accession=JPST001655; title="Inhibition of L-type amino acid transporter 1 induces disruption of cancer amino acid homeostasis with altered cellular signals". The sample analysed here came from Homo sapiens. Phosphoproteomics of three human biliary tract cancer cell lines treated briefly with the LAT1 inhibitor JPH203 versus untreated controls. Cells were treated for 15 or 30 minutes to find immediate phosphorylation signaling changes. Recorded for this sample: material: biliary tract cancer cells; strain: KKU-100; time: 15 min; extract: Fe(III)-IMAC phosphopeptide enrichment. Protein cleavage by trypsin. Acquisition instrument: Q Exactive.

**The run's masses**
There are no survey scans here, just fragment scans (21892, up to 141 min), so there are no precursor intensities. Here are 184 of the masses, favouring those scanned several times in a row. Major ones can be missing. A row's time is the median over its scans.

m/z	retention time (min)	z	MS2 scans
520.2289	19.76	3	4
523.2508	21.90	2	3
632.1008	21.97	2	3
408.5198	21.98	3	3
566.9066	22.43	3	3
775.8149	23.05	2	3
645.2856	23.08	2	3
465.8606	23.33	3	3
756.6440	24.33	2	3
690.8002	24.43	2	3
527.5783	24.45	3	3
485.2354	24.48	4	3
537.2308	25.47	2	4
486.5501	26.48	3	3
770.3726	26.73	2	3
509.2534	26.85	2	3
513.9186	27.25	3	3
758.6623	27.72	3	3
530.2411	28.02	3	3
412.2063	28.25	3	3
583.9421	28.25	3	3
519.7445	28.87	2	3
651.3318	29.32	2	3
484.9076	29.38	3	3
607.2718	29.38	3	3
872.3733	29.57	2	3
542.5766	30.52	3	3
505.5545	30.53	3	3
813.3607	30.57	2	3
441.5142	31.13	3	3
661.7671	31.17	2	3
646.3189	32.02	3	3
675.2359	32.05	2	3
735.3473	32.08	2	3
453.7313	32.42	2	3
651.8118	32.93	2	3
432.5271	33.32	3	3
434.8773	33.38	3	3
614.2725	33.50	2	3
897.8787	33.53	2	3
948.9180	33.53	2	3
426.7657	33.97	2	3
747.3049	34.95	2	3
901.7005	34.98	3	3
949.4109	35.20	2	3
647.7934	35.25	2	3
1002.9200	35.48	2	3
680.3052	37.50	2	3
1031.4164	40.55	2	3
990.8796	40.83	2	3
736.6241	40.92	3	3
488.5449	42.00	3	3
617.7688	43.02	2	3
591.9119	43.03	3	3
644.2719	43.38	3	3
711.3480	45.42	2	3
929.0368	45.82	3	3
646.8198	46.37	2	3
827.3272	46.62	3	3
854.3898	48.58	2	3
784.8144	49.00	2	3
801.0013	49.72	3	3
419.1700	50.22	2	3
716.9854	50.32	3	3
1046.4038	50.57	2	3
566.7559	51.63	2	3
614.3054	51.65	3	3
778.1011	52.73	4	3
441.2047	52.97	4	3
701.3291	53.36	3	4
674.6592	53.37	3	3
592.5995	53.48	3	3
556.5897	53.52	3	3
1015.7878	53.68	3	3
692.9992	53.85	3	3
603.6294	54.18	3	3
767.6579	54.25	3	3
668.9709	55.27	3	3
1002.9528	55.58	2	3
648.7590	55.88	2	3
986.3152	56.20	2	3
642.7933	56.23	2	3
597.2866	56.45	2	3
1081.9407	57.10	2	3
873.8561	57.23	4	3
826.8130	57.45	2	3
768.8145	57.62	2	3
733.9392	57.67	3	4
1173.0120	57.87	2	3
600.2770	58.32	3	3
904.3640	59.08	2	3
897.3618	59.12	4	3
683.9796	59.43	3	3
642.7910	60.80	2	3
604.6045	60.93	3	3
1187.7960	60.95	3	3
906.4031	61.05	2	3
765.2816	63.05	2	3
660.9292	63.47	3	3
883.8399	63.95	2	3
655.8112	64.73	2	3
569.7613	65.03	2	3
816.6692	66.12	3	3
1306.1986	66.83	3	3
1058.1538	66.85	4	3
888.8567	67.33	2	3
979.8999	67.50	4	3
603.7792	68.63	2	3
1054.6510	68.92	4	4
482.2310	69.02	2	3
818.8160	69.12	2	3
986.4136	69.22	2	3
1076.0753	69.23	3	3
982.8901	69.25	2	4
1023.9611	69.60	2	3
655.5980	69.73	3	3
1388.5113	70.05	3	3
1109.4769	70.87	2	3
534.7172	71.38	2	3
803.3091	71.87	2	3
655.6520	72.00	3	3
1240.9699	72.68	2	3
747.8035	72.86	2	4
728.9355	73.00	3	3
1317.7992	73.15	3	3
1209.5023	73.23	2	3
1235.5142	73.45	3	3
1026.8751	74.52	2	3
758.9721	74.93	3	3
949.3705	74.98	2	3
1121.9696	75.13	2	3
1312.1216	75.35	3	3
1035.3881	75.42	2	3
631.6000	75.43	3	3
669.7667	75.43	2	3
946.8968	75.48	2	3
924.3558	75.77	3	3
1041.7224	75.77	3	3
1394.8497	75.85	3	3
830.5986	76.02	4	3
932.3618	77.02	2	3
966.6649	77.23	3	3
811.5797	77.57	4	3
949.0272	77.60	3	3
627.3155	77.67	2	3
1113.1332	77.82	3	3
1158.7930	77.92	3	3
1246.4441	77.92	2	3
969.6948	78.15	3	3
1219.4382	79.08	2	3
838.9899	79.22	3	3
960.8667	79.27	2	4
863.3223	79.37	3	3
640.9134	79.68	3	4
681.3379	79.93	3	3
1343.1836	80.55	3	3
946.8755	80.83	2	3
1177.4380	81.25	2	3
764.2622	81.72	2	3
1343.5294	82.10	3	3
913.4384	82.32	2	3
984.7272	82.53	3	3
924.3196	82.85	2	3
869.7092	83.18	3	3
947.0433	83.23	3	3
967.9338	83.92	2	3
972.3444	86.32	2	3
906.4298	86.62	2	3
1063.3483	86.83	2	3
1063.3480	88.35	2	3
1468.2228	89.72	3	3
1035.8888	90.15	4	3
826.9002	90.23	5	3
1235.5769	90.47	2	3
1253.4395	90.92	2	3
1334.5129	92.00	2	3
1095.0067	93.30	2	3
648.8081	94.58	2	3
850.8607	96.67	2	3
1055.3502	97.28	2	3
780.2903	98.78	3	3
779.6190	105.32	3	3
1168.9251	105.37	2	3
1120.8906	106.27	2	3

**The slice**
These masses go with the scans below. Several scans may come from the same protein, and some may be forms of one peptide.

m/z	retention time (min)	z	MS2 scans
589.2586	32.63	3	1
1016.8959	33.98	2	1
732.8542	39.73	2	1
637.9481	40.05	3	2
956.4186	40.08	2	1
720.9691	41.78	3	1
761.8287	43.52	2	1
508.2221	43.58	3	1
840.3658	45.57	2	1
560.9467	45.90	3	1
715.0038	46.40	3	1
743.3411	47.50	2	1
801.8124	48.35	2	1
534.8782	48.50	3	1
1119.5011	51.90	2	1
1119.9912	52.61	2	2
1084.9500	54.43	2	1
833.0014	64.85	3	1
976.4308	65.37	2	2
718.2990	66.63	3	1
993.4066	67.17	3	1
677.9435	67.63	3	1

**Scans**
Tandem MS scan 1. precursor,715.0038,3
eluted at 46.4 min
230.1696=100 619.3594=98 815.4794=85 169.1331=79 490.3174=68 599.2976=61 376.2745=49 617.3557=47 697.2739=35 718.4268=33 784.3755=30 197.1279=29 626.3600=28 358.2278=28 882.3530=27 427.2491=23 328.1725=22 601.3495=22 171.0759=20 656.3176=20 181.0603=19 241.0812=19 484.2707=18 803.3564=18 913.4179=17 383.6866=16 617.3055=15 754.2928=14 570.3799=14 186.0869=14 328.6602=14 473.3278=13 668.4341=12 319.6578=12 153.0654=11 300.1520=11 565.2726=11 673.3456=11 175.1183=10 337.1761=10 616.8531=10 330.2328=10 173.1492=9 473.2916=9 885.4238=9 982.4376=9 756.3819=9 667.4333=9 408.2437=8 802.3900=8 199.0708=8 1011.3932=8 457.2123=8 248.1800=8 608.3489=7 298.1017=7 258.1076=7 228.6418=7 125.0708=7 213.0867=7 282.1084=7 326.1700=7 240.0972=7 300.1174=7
Assignments:
y1 +K[TMT6plex]	376.2745
y2 +N	490.3174
y3 +E	619.3594
y4 +V	718.4268
y5 +P	815.4794
y5^2+	408.2437
b1 +[TMT6plex]-Q	358.2278
b4 +S[Phospho]GD	697.2739
b5 +G	754.2928
b6 +Q	882.3530
b7 +E	1011.3932
y2-NH3	473.2916
y3-H2O	601.3495
b2-H3PO4	427.2491
b3-H3PO4	484.2707
b4-H3PO4	599.2976
b5-H3PO4	656.3176
b6-H3PO4	784.3755
b7-H3PO4	913.4179
a1	330.2328
PV-CO internal	169.1331
GQ internal	186.0869
PV internal	197.1279
QE-H2O internal	240.0972
QE internal	258.1076
EPV internal	326.1700
tag ion	230.1696
Leading candidate: [TMT6plex]-QS[Phospho]GDGQESTEPVENK[TMT6plex] 0.99
Protein: Protein CASC3 (CASC3, O15234)

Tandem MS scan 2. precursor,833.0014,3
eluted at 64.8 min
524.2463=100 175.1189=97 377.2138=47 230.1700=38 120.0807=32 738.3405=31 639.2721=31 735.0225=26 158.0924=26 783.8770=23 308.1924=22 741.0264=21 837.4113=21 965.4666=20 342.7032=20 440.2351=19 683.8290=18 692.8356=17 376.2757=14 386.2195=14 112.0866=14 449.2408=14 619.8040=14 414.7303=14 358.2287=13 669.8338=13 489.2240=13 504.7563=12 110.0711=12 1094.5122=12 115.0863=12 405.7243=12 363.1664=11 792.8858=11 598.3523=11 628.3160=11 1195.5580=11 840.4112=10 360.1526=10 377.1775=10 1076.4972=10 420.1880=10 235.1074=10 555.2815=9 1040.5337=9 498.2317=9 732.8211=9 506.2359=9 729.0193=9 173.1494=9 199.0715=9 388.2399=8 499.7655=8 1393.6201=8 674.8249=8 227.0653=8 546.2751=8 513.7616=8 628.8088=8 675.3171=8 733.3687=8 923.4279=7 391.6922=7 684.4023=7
Assignments:
y1 +R	175.1189
y3 +SD	377.1775
y4 +F	524.2463
y5 +D	639.2721
y6 +V	738.3405
y7 +V	837.4113
y8 +Q	965.4666
y9 +E	1094.5122
b1 +[TMT6plex]-Q	358.2287
b3^2+ +TR	308.1924
b4^2+ +S[Phospho]	391.6922
y1-NH3	158.0924
y3-NH3	360.1526
y4-H2O	506.2359
y9-H2O	1076.4972
b3-NH3	598.3523
b4-H3PO4	684.4023
b4-H3PO4^2+	342.7032
b5-H3PO4^2+	386.2195
b6-H3PO4^2+	414.7303
b7-H3PO4^2+	498.2317
FS internal	235.1074
R-NH3 immonium	112.0866
F immonium	120.0807
tag ion	230.1700
Leading candidate: [TMT6plex]-QTRS[Phospho]SGS[Phospho]ET[Phospho]EQVVDFSDR 0.75; else [TMT6plex]-QTRS[Phospho]S[Phospho]GS[Phospho]ETEQVVDFSDR 0.15
Protein: Histone acetyltransferase KAT7 (KAT7, O95251)

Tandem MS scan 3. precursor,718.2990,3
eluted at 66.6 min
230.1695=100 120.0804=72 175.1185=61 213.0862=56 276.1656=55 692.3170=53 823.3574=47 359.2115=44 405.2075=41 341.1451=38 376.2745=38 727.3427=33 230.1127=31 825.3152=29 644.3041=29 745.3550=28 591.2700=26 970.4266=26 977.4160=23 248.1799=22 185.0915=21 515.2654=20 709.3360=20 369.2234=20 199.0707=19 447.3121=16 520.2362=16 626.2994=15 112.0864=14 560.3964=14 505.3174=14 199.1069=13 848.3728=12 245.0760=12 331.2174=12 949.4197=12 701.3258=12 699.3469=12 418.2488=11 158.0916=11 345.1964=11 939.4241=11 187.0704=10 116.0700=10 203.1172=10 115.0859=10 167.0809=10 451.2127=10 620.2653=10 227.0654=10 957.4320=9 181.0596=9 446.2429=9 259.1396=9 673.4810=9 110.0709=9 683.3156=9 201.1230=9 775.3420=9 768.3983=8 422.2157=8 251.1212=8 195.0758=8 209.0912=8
Assignments:
y1 +R	175.1185
y2 +T	276.1656
y3 +E	405.2075
y4 +D	520.2362
y5 +A	591.2700
y6 +T	692.3170
y7 +M	823.3574
y8 +F	970.4266
b1 +[TMT6plex]-E	359.2115
b2 +S	446.2429
y1-NH3	158.0916
y2-NH3	259.1396
b3-H3PO4	515.2654
b4-H3PO4	644.3041
b5-H3PO4	745.3550
b5-H2O	825.3152
b7-H3PO4	957.4320
a1	331.2174
a2	418.2488
PD-CO internal	185.0915
AD internal	187.0704
TP internal	199.1069
PD internal	213.0862
DE-H2O internal	227.0654
DE internal	245.0760
PDQ internal	341.1451
R-NH3 immonium	112.0864
F immonium	120.0804
tag ion	230.1695
Leading candidate: [TMT6plex]-ESS[Phospho]ETPDQFMTADETR 0.70; else [TMT6plex]-ESSET[Phospho]PDQFMTADETR 0.15
Protein: CD44 antigen (CD44, P16070)

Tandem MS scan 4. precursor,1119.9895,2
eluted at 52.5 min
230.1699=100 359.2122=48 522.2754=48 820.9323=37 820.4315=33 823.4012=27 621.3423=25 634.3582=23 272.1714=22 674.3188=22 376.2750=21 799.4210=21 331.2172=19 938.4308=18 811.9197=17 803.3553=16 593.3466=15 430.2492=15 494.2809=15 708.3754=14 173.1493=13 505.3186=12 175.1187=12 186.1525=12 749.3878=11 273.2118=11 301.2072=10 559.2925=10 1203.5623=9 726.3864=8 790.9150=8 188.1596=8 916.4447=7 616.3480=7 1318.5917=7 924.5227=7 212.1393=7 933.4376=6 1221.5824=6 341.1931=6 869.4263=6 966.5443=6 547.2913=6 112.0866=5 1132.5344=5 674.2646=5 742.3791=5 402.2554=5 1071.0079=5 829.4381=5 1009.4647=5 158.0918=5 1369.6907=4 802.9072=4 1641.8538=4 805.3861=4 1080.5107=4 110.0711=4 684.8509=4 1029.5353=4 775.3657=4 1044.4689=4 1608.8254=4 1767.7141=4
Assignments:
y1 +K[TMT6plex]	376.2750
y2 +E	505.3186
y3 +E	634.3582
y4 +D	749.3878
b1 +[TMT6plex]-E	359.2122
b2 +Y	522.2754
b3 +V	621.3423
b4 +S	708.3754
y3-H2O	616.3480
y6-H3PO4	933.4376
y8-H3PO4	1132.5344
y9-H3PO4	1203.5623
y10-H3PO4	1318.5917
b5-NH3	805.3861
a1	331.2172
a2	494.2809
a3	593.3466
tag ion	230.1699
Leading candidate: [TMT6plex]-EYVSNDAAQS[Phospho]DDEEK[TMT6plex] picked at isotope +1 0.90
Protein: WD repeat-containing protein 44 (WDR44, Q5JSH3)

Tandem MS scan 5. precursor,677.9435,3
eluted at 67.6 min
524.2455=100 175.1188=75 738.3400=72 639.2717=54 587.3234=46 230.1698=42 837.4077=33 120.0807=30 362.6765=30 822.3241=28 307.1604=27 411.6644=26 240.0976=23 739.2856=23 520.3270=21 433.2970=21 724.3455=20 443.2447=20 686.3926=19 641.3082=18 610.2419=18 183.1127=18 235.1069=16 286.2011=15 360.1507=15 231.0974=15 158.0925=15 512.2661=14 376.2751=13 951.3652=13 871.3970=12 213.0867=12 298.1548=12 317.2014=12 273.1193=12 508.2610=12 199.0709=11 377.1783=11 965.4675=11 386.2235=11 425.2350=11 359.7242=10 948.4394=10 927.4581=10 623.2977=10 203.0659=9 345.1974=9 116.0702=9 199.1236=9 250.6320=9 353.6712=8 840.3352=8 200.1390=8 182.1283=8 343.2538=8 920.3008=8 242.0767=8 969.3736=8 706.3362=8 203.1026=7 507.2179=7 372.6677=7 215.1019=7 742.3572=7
Assignments:
y1 +R	175.1188
y3 +SD	377.1783
y4 +F	524.2455
y5 +D	639.2717
y6 +V	738.3400
y7 +V	837.4077
y8 +Q	965.4675
b1 +[TMT6plex]-S	317.2014
y1-NH3	158.0925
y2-NH3	273.1193
y3-NH3	360.1507
y4-NH3	507.2179
y8-NH3	948.4394
b2-H3PO4	386.2235
b3-H3PO4	443.2447
b4-H3PO4	610.2419
b5-H3PO4	739.2856
b6-H3PO4	840.3352
b6-H2O	920.3008
b7-H3PO4	969.3736
SD internal	203.0659
ET-CO internal	203.1026
ET-H2O internal	213.0867
VD internal	215.1019
ET internal	231.0974
FS internal	235.1069
F immonium	120.0807
tag ion	230.1698
Leading candidate: [TMT6plex]-SS[Phospho]GS[Phospho]ETEQVVDFSDR 0.95
Protein: Histone acetyltransferase KAT7 (KAT7, O95251)

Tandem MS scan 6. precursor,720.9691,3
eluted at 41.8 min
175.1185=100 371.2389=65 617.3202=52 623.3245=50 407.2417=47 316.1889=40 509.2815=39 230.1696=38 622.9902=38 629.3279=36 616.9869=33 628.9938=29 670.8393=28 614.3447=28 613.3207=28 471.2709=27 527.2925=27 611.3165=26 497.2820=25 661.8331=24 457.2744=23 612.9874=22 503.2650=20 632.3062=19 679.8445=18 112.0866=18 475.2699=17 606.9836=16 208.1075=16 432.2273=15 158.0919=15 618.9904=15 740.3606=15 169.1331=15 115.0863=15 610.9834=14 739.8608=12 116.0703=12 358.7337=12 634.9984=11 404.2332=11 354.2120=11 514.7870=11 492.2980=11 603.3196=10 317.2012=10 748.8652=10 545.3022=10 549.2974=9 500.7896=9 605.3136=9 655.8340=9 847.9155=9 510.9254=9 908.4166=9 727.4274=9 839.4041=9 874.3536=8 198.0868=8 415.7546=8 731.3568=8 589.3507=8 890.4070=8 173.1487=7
Assignments:
y1 +R	175.1185
y3 +PV	371.2389
b1 +[TMT6plex]-S	317.2012
b2 +S	404.2332
b3 +A	475.2699
b4^2+ +R	316.1889
y1-NH3	158.0919
y3-NH3	354.2120
y5-H3PO4	527.2925
b4-NH3	614.3447
b5-NH3	727.4274
b6-H3PO4^2+	407.2417
b7-H3PO4^2+	471.2709
b8-H3PO4^2+	514.7870
R-NH3 immonium	112.0866
tag ion	230.1696
Leading candidate: [TMT6plex]-SSARLS[Phospho]QSS[Phospho]QDSS[Phospho]PVR 0.65; else [TMT6plex]-SSARLS[Phospho]QSS[Phospho]QDS[Phospho]SPVR 0.10; else [TMT6plex]-SSARLS[Phospho]QSSQDS[Phospho]S[Phospho]PVR 0.10; else [TMT6plex]-SSARLS[Phospho]QS[Phospho]SQDSS[Phospho]PVR 0.05
Protein: Histone acetyltransferase KAT7 (KAT7, O95251)

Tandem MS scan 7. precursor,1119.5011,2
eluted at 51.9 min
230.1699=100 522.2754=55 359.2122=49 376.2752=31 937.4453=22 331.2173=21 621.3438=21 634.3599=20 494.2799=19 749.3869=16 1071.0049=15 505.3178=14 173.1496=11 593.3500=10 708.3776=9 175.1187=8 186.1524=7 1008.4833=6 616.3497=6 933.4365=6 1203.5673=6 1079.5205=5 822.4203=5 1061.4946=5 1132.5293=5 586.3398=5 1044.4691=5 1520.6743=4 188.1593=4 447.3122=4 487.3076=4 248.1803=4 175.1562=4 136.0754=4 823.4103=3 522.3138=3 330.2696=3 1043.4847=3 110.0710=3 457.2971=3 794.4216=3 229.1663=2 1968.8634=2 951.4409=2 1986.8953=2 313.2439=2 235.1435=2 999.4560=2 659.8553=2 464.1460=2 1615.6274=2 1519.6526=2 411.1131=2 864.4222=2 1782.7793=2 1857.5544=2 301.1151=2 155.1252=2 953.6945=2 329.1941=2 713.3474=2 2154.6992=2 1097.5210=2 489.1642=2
Assignments:
y1 +K[TMT6plex]	376.2752
y2 +E	505.3178
y3 +E	634.3599
y4 +D	749.3869
y5 +D	864.4222
b1 +[TMT6plex]-E	359.2122
b2 +Y	522.2754
b3 +V	621.3438
b4 +S	708.3776
b5 +N	822.4203
b6 +D	937.4453
b7 +A	1008.4833
b8 +A	1079.5205
y2-H2O	487.3076
y3-H2O	616.3497
y6-H3PO4	933.4365
y8-H3PO4	1132.5293
y9-H3PO4	1203.5673
a1	331.2173
a2	494.2799
a3	593.3500
a5	794.4216
NDA internal	301.1151
Y immonium	136.0754
tag ion	230.1699
Leading candidate: [TMT6plex]-EYVSNDAAQS[Phospho]DDEEK[TMT6plex] 0.99
Protein: WD repeat-containing protein 44 (WDR44, Q5JSH3)

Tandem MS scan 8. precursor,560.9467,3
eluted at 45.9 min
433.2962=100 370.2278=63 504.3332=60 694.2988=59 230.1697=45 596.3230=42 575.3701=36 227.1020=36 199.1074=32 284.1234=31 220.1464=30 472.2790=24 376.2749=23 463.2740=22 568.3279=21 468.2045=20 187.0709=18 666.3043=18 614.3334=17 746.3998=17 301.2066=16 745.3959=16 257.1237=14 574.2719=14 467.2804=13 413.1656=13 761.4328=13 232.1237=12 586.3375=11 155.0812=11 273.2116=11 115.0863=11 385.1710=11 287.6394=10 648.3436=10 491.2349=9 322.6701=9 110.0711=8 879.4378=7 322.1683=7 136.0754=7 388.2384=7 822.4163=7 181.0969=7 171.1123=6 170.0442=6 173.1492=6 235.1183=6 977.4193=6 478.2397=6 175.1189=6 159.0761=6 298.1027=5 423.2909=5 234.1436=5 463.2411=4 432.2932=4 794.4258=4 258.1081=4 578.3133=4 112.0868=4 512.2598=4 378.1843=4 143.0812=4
Assignments:
y1 +K[TMT6plex]	376.2749
y2 +G	433.2962
y3 +A	504.3332
y4 +A	575.3701
y6 +GE	761.4328
b1 +[TMT6plex]-A	301.2066
b2 +S[Phospho]	468.2045
b4 +PE	694.2988
b7 +PEG	977.4193
b2-H3PO4	370.2278
b3-H3PO4	467.2804
b4-H3PO4	596.3230
b6-H3PO4	822.4163
b7-H3PO4	879.4378
a1	273.2116
a4	666.3043
AA-CO internal	115.0863
AA internal	143.0812
EG-CO internal	159.0761
EG internal	187.0709
PE-CO internal	199.1074
PE internal	227.1020
GEA internal	258.1081
PEG internal	284.1234
EPEG internal	413.1656
tag ion	230.1697
Leading candidate: [TMT6plex]-AS[Phospho]PEPEGEAAGK[TMT6plex] 0.99
Protein: Interferon regulatory factor 2-binding protein 1 (IRF2BP1, Q8IU81)

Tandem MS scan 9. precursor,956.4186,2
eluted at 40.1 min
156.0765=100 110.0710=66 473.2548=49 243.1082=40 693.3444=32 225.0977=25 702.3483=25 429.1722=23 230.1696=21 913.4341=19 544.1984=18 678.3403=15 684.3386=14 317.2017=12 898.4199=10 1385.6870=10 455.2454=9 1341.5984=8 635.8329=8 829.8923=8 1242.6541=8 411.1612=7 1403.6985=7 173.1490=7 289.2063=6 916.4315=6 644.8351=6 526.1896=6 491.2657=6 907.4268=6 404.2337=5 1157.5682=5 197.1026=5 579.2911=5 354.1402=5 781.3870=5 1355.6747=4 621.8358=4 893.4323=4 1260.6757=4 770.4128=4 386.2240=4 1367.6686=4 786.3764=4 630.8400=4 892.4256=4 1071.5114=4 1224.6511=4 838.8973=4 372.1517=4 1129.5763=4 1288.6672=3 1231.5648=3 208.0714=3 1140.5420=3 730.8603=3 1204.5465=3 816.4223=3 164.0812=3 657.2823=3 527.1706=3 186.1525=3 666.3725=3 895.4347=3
Assignments:
y1 +H	156.0765
y2 +S	243.1082
y3 +E	372.1517
y4 +G	429.1722
y5 +N[Deamidated]	544.1984
y6 +L	657.2823
b1 +[TMT6plex]-S	317.2017
b2 +S	404.2337
b3 +S	491.2657
y2-H2O	225.0977
y3-H2O	354.1402
y4-H2O	411.1612
y5-H2O	526.1896
y5-NH3	527.1706
b2-H2O	386.2240
b3-H2O	473.2548
b10-H3PO4	1157.5682
b10-H3PO4^2+	579.2911
b11-H3PO4^2+	635.8329
b12-H3PO4	1385.6870
b12-H3PO4^2+	693.3444
b14-H3PO4^2+	786.3764
b15-H3PO4^2+	829.8923
a1	289.2063
precursor-H3PO4^2+	907.4268
H immonium	110.0710
tag ion	230.1696
Leading candidate: [TMT6plex]-SSSPRGEAS[Phospho]SLN[Deamidated]GESH 0.90
Protein: YY1-associated factor 2 (YAF2, Q8IY57)

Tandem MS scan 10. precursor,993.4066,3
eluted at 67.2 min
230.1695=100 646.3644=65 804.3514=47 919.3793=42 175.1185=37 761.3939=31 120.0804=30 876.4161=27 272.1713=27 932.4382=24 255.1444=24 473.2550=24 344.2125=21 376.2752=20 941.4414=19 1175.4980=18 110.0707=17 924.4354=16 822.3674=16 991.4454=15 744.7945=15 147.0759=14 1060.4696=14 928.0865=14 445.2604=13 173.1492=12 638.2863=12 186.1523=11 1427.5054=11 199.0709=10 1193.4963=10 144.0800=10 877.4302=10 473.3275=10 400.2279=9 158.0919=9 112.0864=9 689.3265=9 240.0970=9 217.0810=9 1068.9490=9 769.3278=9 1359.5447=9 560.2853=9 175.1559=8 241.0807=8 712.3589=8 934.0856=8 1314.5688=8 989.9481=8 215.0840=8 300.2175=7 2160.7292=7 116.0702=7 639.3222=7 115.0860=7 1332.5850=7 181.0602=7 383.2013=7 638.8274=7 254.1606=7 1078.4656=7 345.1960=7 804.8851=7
Assignments: nothing assigned
Leading candidate: no reliable match

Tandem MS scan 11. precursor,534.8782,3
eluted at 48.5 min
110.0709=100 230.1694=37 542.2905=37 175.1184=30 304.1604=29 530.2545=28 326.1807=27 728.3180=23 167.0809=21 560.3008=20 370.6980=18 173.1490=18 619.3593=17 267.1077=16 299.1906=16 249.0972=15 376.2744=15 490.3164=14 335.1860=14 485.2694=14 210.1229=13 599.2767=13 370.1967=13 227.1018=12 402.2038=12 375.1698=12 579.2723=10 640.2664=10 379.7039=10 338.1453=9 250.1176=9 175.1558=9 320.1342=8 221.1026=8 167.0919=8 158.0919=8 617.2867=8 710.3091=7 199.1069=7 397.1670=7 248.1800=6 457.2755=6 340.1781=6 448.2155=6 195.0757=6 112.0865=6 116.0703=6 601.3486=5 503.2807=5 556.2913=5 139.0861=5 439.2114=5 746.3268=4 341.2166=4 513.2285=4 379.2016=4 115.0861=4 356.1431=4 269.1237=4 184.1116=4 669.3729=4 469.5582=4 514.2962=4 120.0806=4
Assignments:
y1 +R	175.1184
y2 +E	304.1604
y4 +PE	530.2545
b1 +[TMT6plex]-S[Phospho]	397.1670
b3 +WG	640.2664
y1-NH3	158.0919
y4-NH3	513.2285
y5-H3PO4	599.2767
y6-H3PO4	728.3180
b2-H3PO4	485.2694
b3-H3PO4	542.2905
b4-H3PO4^2+	340.1781
PEE internal	356.1431
H immonium	110.0709
R-NH3 immonium	112.0865
tag ion	230.1694
Leading candidate: [TMT6plex]-S[Phospho]WGHES[Phospho]PEER 0.99
Protein: G patch domain-containing protein 8 (GPATCH8, Q9UKJ3)

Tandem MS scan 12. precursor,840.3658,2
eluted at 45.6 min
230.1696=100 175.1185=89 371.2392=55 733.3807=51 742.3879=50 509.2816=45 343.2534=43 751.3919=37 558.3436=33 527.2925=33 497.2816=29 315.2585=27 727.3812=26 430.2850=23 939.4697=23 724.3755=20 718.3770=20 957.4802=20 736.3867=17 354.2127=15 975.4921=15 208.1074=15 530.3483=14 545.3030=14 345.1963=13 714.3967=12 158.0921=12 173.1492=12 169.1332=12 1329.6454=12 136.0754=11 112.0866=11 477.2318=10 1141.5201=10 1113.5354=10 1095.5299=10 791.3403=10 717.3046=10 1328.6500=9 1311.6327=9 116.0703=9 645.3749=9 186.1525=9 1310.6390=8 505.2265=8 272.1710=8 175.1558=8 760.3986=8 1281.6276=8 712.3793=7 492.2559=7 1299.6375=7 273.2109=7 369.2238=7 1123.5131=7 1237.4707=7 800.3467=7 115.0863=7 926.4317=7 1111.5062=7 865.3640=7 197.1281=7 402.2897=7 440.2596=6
Assignments:
y1 +R	175.1185
y3 +PV	371.2392
b1 +[TMT6plex]-L	343.2534
b2 +S	430.2850
b3 +Q	558.3436
b4 +S	645.3749
y1-NH3	158.0921
y3-NH3	354.2127
y4-H3PO4	440.2596
y5-H3PO4	527.2925
b5-H3PO4	714.3967
b7-H3PO4	957.4802
a1	315.2585
a2	402.2897
a3	530.3483
R-NH3 immonium	112.0866
tag ion	230.1696
Leading candidate: [TMT6plex]-LSQSS[Phospho]QDSS[Phospho]PVR 0.90
Protein: Histone acetyltransferase KAT7 (KAT7, O95251)

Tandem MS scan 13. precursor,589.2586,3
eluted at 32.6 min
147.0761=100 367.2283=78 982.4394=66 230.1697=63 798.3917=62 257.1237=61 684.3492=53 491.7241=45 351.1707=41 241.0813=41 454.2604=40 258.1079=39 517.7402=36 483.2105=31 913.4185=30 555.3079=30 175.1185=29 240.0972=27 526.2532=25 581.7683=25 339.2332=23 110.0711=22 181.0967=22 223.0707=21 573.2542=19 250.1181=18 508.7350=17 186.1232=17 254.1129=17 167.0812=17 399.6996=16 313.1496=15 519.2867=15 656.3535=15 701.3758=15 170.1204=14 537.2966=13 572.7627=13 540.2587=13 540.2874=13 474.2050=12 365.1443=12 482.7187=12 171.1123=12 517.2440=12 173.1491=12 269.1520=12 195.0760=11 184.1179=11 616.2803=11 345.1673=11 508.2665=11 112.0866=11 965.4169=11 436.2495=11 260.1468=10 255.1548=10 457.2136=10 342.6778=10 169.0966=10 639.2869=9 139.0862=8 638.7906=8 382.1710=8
Assignments:
y1 +Q	147.0761
b1 +[TMT6plex]-H	367.2283
b1^2+	184.1179
b2 +S	454.2604
b3 +T	555.3079
b4 +E	684.3492
b4^2+	342.6778
b5 +N	798.3917
b5^2+	399.6996
b6 +D	913.4185
b6^2+	457.2136
y2-H2O	257.1237
y2-NH3	258.1079
b2-H2O	436.2495
b3-H2O	537.2966
b3-H2O^2+	269.1520
b7-H3PO4	982.4394
b7-H3PO4^2+	491.7241
a1	339.2332
a4	656.3535
PTN internal	313.1496
H immonium	110.0711
tag ion	230.1697
Leading candidate: [TMT6plex]-HSTENDS[Phospho]PTNVQQ 0.99
Protein: Protein farnesyltransferase/geranylgeranyltransferase type-1 subunit alpha (FNTA, P49354)

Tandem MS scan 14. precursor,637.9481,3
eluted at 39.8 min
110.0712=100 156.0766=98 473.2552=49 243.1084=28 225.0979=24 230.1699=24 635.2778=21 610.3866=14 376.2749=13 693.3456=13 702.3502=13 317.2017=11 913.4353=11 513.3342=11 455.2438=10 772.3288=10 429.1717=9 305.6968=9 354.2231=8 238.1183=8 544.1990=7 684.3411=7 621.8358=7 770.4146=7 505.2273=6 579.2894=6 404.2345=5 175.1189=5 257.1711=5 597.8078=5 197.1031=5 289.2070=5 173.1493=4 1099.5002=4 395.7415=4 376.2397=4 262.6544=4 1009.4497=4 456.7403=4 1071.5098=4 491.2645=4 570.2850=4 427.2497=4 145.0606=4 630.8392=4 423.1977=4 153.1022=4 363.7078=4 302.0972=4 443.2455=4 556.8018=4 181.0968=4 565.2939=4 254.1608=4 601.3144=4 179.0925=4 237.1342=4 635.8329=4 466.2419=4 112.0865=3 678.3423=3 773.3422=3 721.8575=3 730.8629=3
Same neutral mass as scan 9, at another charge and at about the same time. Shared peaks include that scan's b1, b2, b3, y1, y2, y4 and y5.
Assignments:
y1 +H	156.0766
y2 +S	243.1084
y4 +GE	429.1717
y5 +N[Deamidated]	544.1990
b1 +[TMT6plex]-S	317.2017
b2 +S	404.2345
b3 +S	491.2645
y2-H2O	225.0979
b3-H2O	473.2552
b5-H2O^2+	363.7078
b7-H2O^2+	456.7403
b10-H3PO4^2+	579.2894
b11-H3PO4^2+	635.8329
b12-H3PO4^2+	693.3456
b13-H3PO4^2+	721.8575
a1	289.2070
a2	376.2397
PR internal	254.1608
N[Deamidated]GE internal	302.0972
H immonium	110.0712
R-NH3 immonium	112.0865
tag ion	230.1699
Leading candidate: [TMT6plex]-SSSPRGEAS[Phospho]SLN[Deamidated]GESH 0.75
Protein: YY1-associated factor 2 (YAF2, Q8IY57), if the peptide is right

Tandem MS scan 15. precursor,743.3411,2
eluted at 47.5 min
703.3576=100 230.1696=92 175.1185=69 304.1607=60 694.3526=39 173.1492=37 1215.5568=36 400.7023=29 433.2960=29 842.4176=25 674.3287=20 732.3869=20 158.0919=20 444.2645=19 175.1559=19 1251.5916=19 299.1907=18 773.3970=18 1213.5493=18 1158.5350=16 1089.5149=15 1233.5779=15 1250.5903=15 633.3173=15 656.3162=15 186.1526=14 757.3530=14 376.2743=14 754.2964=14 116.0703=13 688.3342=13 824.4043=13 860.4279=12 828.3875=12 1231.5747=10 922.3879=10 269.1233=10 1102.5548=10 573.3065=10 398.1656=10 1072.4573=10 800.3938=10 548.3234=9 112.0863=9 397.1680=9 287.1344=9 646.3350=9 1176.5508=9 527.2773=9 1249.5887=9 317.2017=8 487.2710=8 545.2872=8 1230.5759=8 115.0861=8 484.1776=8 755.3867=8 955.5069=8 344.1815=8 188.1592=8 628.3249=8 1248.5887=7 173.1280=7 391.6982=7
Assignments:
y1 +R	175.1185
y2 +E	304.1607
y5 +SIE	633.3173
y6 +V	732.3869
y10	1089.5149
b1 +[TMT6plex]-S[Phospho]	397.1680
b5	754.2964
y1-NH3	158.0919
y2-NH3	287.1344
b4-H3PO4	527.2773
b5-H3PO4	656.3162
b6-H3PO4	755.3867
b7-H3PO4	842.4176
b7-H2O	922.3879
b8-H3PO4	955.5069
precursor-H3PO4^2+	694.3526
R-NH3 immonium	112.0863
tag ion	230.1696
Leading candidate: [TMT6plex]-S[Phospho]GGNEVSIEER 0.99
Protein: WD repeat-containing protein 43 (WDR43, Q15061)

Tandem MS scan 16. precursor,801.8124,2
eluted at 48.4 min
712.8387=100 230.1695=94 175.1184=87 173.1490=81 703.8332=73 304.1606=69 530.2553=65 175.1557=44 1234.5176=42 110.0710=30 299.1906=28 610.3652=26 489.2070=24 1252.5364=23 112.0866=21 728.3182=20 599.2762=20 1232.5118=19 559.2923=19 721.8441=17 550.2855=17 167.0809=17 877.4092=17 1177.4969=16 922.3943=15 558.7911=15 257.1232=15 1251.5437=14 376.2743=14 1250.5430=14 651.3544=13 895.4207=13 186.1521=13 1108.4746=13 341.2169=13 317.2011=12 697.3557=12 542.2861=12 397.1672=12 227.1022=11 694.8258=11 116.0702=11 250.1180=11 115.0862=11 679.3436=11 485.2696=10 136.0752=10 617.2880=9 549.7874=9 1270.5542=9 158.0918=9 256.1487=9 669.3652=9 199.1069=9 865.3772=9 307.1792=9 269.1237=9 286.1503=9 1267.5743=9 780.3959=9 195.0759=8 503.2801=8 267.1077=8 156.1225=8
Same neutral mass as scan 11, at another charge and at about the same time. Recurring here: scan 11's b1, y1, y2 and y4.
Assignments:
y1 +R	175.1184
y2 +E	304.1606
y4 +PE	530.2553
b1 +[TMT6plex]-S[Phospho]	397.1672
y1-NH3	158.0918
y2-H2O	286.1503
y5-H3PO4	599.2762
y6-H3PO4	728.3182
y7-H3PO4	865.3772
y8-H3PO4	922.3943
y9-H3PO4	1108.4746
b2-H3PO4	485.2696
b3-H3PO4	542.2861
b4-H3PO4	679.3436
H immonium	110.0710
R-NH3 immonium	112.0866
tag ion	230.1695
Leading candidate: [TMT6plex]-S[Phospho]WGHES[Phospho]PEER 0.99
Protein: G patch domain-containing protein 8 (GPATCH8, Q9UKJ3)

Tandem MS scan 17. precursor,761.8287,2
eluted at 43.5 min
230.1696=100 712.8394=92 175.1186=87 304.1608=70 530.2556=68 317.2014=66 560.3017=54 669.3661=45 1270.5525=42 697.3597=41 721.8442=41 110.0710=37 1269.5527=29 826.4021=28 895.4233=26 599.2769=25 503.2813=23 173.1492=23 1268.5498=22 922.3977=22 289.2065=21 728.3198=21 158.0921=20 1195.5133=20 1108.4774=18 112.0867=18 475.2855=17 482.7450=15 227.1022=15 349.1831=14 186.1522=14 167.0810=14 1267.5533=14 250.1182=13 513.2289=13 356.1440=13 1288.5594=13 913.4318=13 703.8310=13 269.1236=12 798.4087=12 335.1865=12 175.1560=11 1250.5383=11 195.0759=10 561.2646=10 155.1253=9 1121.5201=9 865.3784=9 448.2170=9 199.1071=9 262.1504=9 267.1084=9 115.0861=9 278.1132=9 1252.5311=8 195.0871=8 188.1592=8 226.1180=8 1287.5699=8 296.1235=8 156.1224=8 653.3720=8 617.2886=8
Against scan 16, the neutral mass is about 79.97 Da lighter. Recurring here: scan 16's y1, y2 and y4. Shifted by that mass: scan 16's b1 to 317.2014.
Assignments:
y1 +R	175.1186
y2 +E	304.1608
y4 +PE	530.2556
b1 +[TMT6plex]-S	317.2014
b2 +W	503.2813
b3 +G	560.3017
b4 +H	697.3597
b5 +E	826.4021
y1-NH3	158.0921
y4-NH3	513.2289
y5-H3PO4	599.2769
y6-H3PO4	728.3198
y7-H3PO4	865.3784
y8-H3PO4	922.3977
y9-H3PO4	1108.4774
b6-H3PO4	895.4233
b6-H3PO4^2+	448.2170
b8-H3PO4	1121.5201
b8-H3PO4^2+	561.2646
a1	289.2065
a2	475.2855
a4	669.3661
a5	798.4087
precursor-H3PO4^2+	712.8394
GH internal	195.0871
PE-CO internal	199.1071
PE internal	227.1022
HE internal	267.1084
PEE internal	356.1440
H immonium	110.0710
R-NH3 immonium	112.0867
tag ion	230.1696
Leading candidate: [TMT6plex]-SWGHES[Phospho]PEER 0.99
Protein: G patch domain-containing protein 8 (GPATCH8, Q9UKJ3)

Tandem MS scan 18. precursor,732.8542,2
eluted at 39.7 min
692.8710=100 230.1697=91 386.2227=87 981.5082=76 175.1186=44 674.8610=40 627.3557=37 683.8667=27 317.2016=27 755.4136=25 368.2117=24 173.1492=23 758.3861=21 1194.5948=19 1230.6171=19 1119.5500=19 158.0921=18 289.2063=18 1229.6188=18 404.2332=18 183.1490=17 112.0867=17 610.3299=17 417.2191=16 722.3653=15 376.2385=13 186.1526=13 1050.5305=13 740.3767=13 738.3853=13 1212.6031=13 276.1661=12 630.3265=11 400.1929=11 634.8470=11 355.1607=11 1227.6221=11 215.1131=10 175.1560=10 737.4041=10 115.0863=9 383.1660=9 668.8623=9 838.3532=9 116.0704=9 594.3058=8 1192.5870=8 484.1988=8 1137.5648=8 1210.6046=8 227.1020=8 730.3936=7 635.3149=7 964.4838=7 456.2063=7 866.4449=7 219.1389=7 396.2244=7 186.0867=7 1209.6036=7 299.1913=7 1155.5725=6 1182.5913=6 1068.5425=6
Assignments:
y1 +R	175.1186
y4 +GQG	417.2191
y6 +PI	627.3557
y7 +Q	755.4136
y9 +PE	981.5082
b1 +[TMT6plex]-S	317.2016
b2 +S[Phospho]	484.1988
b5 +PEQ	838.3532
y1-NH3	158.0921
y2-NH3	215.1131
y4-NH3	400.1929
y6-NH3	610.3299
y7-NH3	738.3853
y8-H2O	866.4449
y9-NH3	964.4838
y10-H3PO4	1050.5305
b2-H3PO4	386.2227
b5-H3PO4	740.3767
a1	289.2063
a2	456.2063
precursor-H3PO4^2+	683.8667
GQ internal	186.0867
PE internal	227.1020
PEQ internal	355.1607
QPIG internal	396.2244
R-NH3 immonium	112.0867
tag ion	230.1697
Leading candidate: [TMT6plex]-SS[Phospho]PEQPIGQGR 0.98
Protein: Integrator complex subunit 1 (INTS1, Q8N201)

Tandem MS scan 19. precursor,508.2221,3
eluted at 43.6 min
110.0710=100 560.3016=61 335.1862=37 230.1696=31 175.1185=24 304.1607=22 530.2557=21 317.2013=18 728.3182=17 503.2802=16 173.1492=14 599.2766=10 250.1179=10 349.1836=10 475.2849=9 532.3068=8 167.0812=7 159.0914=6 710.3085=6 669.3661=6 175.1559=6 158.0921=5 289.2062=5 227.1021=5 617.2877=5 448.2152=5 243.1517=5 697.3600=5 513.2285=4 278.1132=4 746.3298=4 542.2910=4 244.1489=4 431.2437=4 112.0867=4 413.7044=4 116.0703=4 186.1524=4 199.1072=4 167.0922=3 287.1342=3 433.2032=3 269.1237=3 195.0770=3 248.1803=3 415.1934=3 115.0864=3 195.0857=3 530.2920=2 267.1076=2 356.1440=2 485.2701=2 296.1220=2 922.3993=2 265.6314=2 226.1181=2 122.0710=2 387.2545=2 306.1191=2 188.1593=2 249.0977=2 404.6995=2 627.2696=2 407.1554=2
The same neutral mass as scan 17, at another charge and at about the same time. The peaks in common include that scan's b1, b2, b3, b4, y1, y2 and y4.
Assignments:
y1 +R	175.1185
y2 +E	304.1607
y3 +E	433.2032
y4 +P	530.2557
y4^2+	265.6314
b1 +[TMT6plex]-S	317.2013
b2 +W	503.2802
b3 +G	560.3016
b4 +H	697.3600
b4^2+	349.1836
b5^2+ +E	413.7044
y1-NH3	158.0921
y2-NH3	287.1342
y3-H2O	415.1934
y4-NH3	513.2285
y5-H3PO4	599.2766
y6-H3PO4	728.3182
y8-H3PO4	922.3993
b2-H2O	485.2701
b3-H2O	542.2910
b5-H2O^2+	404.6995
b6-H3PO4^2+	448.2152
a1	289.2062
a2	475.2849
a3	532.3068
a4	669.3661
GH-CO internal	167.0922
GH internal	195.0857
PE-CO internal	199.1072
PE internal	227.1021
HE-H2O internal	249.0977
HE internal	267.1076
PEE internal	356.1440
H immonium	110.0710
R-NH3 immonium	112.0867
W immonium	159.0914
tag ion	230.1696
Leading candidate: [TMT6plex]-SWGHES[Phospho]PEER 0.99
Protein: G patch domain-containing protein 8 (GPATCH8, Q9UKJ3)

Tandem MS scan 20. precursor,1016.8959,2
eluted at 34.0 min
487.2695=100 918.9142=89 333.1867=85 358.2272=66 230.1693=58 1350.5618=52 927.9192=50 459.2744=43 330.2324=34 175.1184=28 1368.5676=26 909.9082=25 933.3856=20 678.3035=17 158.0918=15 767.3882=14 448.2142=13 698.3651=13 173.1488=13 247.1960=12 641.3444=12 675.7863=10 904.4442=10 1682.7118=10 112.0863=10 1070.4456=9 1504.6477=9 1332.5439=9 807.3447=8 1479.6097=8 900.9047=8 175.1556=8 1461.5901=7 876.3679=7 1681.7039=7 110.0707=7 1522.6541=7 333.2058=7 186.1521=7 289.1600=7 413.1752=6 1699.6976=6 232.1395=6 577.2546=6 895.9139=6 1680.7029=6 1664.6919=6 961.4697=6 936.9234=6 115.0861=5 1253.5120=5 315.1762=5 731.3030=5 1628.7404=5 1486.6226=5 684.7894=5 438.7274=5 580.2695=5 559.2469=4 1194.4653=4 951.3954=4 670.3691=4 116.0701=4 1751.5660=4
Assignments:
y1 +R	175.1184
y2 +G	232.1395
y3 +T	333.1867
y4 +D	448.2142
y5 +E	577.2546
y6 +T	678.3035
y7 +E	807.3447
b1 +[TMT6plex]-Q	358.2272
b2 +E	487.2695
b4 +PG	641.3444
b5 +G	698.3651
y1-NH3	158.0918
y3-H2O	315.1762
y5-H2O	559.2469
y8-H3PO4	876.3679
y9-H3PO4	933.3856
y10-H3PO4	1070.4456
b6-H3PO4	767.3882
b7-H3PO4	904.4442
b8-H3PO4	961.4697
a1	330.2324
a2	459.2744
a5	670.3691
H immonium	110.0707
R-NH3 immonium	112.0863
tag ion	230.1693
Leading candidate: [TMT6plex]-QEPGGS[Phospho]HGS[Phospho]ETEDTGR 0.99
Protein: G patch domain-containing protein 8 (GPATCH8, Q9UKJ3)

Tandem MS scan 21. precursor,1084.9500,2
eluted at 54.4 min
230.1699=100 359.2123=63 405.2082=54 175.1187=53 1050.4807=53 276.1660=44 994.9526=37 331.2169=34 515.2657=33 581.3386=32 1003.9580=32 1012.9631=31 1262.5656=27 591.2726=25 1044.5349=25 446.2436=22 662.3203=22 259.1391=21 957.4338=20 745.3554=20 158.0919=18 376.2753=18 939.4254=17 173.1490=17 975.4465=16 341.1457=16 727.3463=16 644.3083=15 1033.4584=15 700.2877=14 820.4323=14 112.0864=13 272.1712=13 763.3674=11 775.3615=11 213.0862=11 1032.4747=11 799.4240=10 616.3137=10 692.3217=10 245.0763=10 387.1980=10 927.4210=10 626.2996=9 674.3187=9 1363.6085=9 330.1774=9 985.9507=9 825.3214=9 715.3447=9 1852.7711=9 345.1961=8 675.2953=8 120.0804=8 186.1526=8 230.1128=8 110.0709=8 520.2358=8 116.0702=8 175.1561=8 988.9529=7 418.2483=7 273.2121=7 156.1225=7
Assignments:
y1 +R	175.1187
y2 +T	276.1660
y3 +E	405.2082
y4 +D	520.2358
y5 +A	591.2726
b1 +[TMT6plex]-E	359.2123
b2 +S	446.2436
b4 +SE	662.3203
b5 +T	763.3674
b7 +PD	975.4465
y1-NH3	158.0919
y2-NH3	259.1391
y3-H2O	387.1980
b3-H2O	515.2657
b4-H2O	644.3083
b5-H2O	745.3554
b7-H2O	957.4338
a1	331.2169
a2	418.2483
PD internal	213.0862
DE internal	245.0763
PDQ internal	341.1457
R-NH3 immonium	112.0864
F immonium	120.0804
tag ion	230.1699
Leading candidate: [TMT6plex]-ESSETPDQFM[Oxidation]T[Phospho]ADETR 0.85; else [TMT6plex]-ESSET[Phospho]PDQFM[Oxidation]TADETR 0.15
Protein: CD44 antigen (CD44, P16070)

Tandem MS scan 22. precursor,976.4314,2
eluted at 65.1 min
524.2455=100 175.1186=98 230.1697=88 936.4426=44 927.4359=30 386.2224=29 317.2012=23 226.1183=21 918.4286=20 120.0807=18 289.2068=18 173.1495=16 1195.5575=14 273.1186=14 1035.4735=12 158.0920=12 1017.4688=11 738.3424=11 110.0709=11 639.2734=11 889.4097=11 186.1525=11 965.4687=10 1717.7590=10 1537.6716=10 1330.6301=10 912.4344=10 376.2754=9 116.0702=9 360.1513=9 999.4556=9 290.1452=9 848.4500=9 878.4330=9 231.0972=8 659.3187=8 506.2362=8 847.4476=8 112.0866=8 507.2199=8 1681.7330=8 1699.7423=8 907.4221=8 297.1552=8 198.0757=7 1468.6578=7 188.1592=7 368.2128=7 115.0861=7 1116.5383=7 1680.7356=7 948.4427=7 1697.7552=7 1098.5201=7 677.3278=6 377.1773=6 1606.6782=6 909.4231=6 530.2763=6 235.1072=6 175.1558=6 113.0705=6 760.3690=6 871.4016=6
Compared with scan 5, this peptide measures about 79.96 Da lighter. The peaks in common include that scan's b1, y1, y3, y4, y5, y6 and y8.
Assignments:
y1 +R	175.1186
y2 +D	290.1452
y3 +S	377.1773
y4 +F	524.2455
y5 +D	639.2734
y6 +V	738.3424
y8 +QV	965.4687
y10 +TE	1195.5575
y13 +GSE	1468.6578
b1 +[TMT6plex]-S	317.2012
y1-NH3	158.0920
y2-NH3	273.1186
y3-NH3	360.1513
y4-H2O	506.2362
y4-NH3	507.2199
y8-NH3	948.4427
y14-H3PO4	1537.6716
b2-H3PO4	386.2224
b4-H3PO4	530.2763
b5-H3PO4	659.3187
b6-H3PO4	760.3690
b7-H3PO4	889.4097
b8-H3PO4	1017.4688
b9-H3PO4	1116.5383
b11-H3PO4	1330.6301
a1	289.2068
precursor-H3PO4^2+	927.4359
ET internal	231.0972
FS internal	235.1072
R-NH3 immonium	112.0866
F immonium	120.0807
tag ion	230.1697
Leading candidate: [TMT6plex]-SS[Phospho]GSETEQVVDFSDR 0.85; else [TMT6plex]-SSGS[Phospho]ETEQVVDFSDR 0.10
Protein: Histone acetyltransferase KAT7 (KAT7, O95251)

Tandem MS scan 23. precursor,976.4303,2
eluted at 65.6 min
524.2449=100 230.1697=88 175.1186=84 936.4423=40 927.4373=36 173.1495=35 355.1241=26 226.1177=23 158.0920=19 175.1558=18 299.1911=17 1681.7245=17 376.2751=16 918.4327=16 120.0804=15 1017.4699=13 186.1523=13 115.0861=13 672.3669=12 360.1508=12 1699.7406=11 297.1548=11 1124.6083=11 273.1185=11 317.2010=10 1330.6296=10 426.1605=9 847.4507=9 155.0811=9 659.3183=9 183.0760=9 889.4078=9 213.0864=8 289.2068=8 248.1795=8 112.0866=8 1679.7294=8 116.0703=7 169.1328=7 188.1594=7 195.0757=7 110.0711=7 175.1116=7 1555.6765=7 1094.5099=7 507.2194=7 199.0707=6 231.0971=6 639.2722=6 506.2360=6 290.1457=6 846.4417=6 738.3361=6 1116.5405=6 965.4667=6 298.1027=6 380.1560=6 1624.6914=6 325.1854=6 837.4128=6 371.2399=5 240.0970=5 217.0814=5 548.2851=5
The same precursor as scan 22. A modification may sit on another residue here, which would move the fragments between the two sites. Recurring here: scan 22's b1, y1, y2, y4, y5, y6 and y8.
Assignments:
y1 +R	175.1186
y2 +D	290.1457
y4 +FS	524.2449
y5 +D	639.2722
y6 +V	738.3361
y7 +V	837.4128
y8 +Q	965.4667
y9 +E	1094.5099
b1 +[TMT6plex]-S	317.2010
b4 +SGS	548.2851
y1-NH3	158.0920
y2-NH3	273.1185
y3-NH3	360.1508
y4-H2O	506.2360
y4-NH3	507.2194
b5-H2O	659.3183
b7-H3PO4	889.4078
b8-H3PO4	1017.4699
b9-H3PO4	1116.5405
b11-H3PO4	1330.6296
a1	289.2068
precursor-H3PO4^2+	927.4373
SE-H2O internal	199.0707
SE internal	217.0814
R-NH3 immonium	112.0866
F immonium	120.0804
tag ion	230.1697
Leading candidate: [TMT6plex]-SSGSET[Phospho]EQVVDFSDR 0.80; else [TMT6plex]-S[Phospho]SGSETEQVVDFSDR 0.10
Protein: Histone acetyltransferase KAT7 (KAT7, O95251)

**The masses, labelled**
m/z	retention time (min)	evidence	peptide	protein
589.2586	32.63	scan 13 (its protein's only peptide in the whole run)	[TMT6plex]-HSTENDS[Phospho]PTNVQQ	FNTA (rests on one peptide)
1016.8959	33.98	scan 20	[TMT6plex]-QEPGGS[Phospho]HGS[Phospho]ETEDTGR	GPATCH8
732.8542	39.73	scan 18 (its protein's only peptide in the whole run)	[TMT6plex]-SS[Phospho]PEQPIGQGR	INTS1 (rests on one peptide)
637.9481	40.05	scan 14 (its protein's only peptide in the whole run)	[TMT6plex]-SSSPRGEAS[Phospho]SLN[Deamidated]GESH (uncertain)	YAF2, if the peptide is right (rests on one peptide)
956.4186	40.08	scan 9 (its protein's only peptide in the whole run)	[TMT6plex]-SSSPRGEAS[Phospho]SLN[Deamidated]GESH	YAF2 (rests on one peptide)
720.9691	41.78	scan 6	[TMT6plex]-SSARLS[Phospho]QSS[Phospho]QDSS[Phospho]PVR (site uncertain)	KAT7
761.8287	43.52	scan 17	[TMT6plex]-SWGHES[Phospho]PEER	GPATCH8
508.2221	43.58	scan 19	[TMT6plex]-SWGHES[Phospho]PEER	GPATCH8
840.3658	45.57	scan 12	[TMT6plex]-LSQSS[Phospho]QDSS[Phospho]PVR	KAT7
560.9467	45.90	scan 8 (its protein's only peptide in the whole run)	[TMT6plex]-AS[Phospho]PEPEGEAAGK[TMT6plex]	IRF2BP1 (rests on one peptide)
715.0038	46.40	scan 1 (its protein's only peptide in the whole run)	[TMT6plex]-QS[Phospho]GDGQESTEPVENK[TMT6plex]	CASC3 (rests on one peptide)
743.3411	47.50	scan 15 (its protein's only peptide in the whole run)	[TMT6plex]-S[Phospho]GGNEVSIEER	WDR43 (rests on one peptide)
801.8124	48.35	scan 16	[TMT6plex]-S[Phospho]WGHES[Phospho]PEER	GPATCH8
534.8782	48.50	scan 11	[TMT6plex]-S[Phospho]WGHES[Phospho]PEER	GPATCH8
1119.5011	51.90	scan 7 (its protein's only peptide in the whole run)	[TMT6plex]-EYVSNDAAQS[Phospho]DDEEK[TMT6plex]	WDR44 (rests on one peptide)
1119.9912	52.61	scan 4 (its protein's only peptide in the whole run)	[TMT6plex]-EYVSNDAAQS[Phospho]DDEEK[TMT6plex] picked at isotope +1	WDR44 (rests on one peptide)
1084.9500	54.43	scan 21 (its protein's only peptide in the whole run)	[TMT6plex]-ESSETPDQFM[Oxidation]T[Phospho]ADETR (site uncertain)	CD44 (rests on one peptide)
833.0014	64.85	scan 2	[TMT6plex]-QTRS[Phospho]SGS[Phospho]ET[Phospho]EQVVDFSDR (site uncertain)	KAT7
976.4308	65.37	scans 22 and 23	[TMT6plex]-SS[Phospho]GSETEQVVDFSDR (site uncertain)	KAT7
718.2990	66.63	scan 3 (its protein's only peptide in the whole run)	[TMT6plex]-ESS[Phospho]ETPDQFMTADETR (site uncertain)	CD44 (rests on one peptide)
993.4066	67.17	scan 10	unassigned	-
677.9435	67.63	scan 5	[TMT6plex]-SS[Phospho]GS[Phospho]ETEQVVDFSDR	KAT7

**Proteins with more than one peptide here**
- Scans 2, 5, 6, 12, 22 and 23: 4 peptides of Histone acetyltransferase KAT7 (KAT7, O95251). These scans cover residues 45-60 and 96-113 of its 611 residues.
- Scans 11, 16, 17, 19 and 20: 2 peptides of G patch domain-containing protein 8 (GPATCH8, Q9UKJ3). These scans cover residues 645-660 and 1009-1018 of its 1502 residues.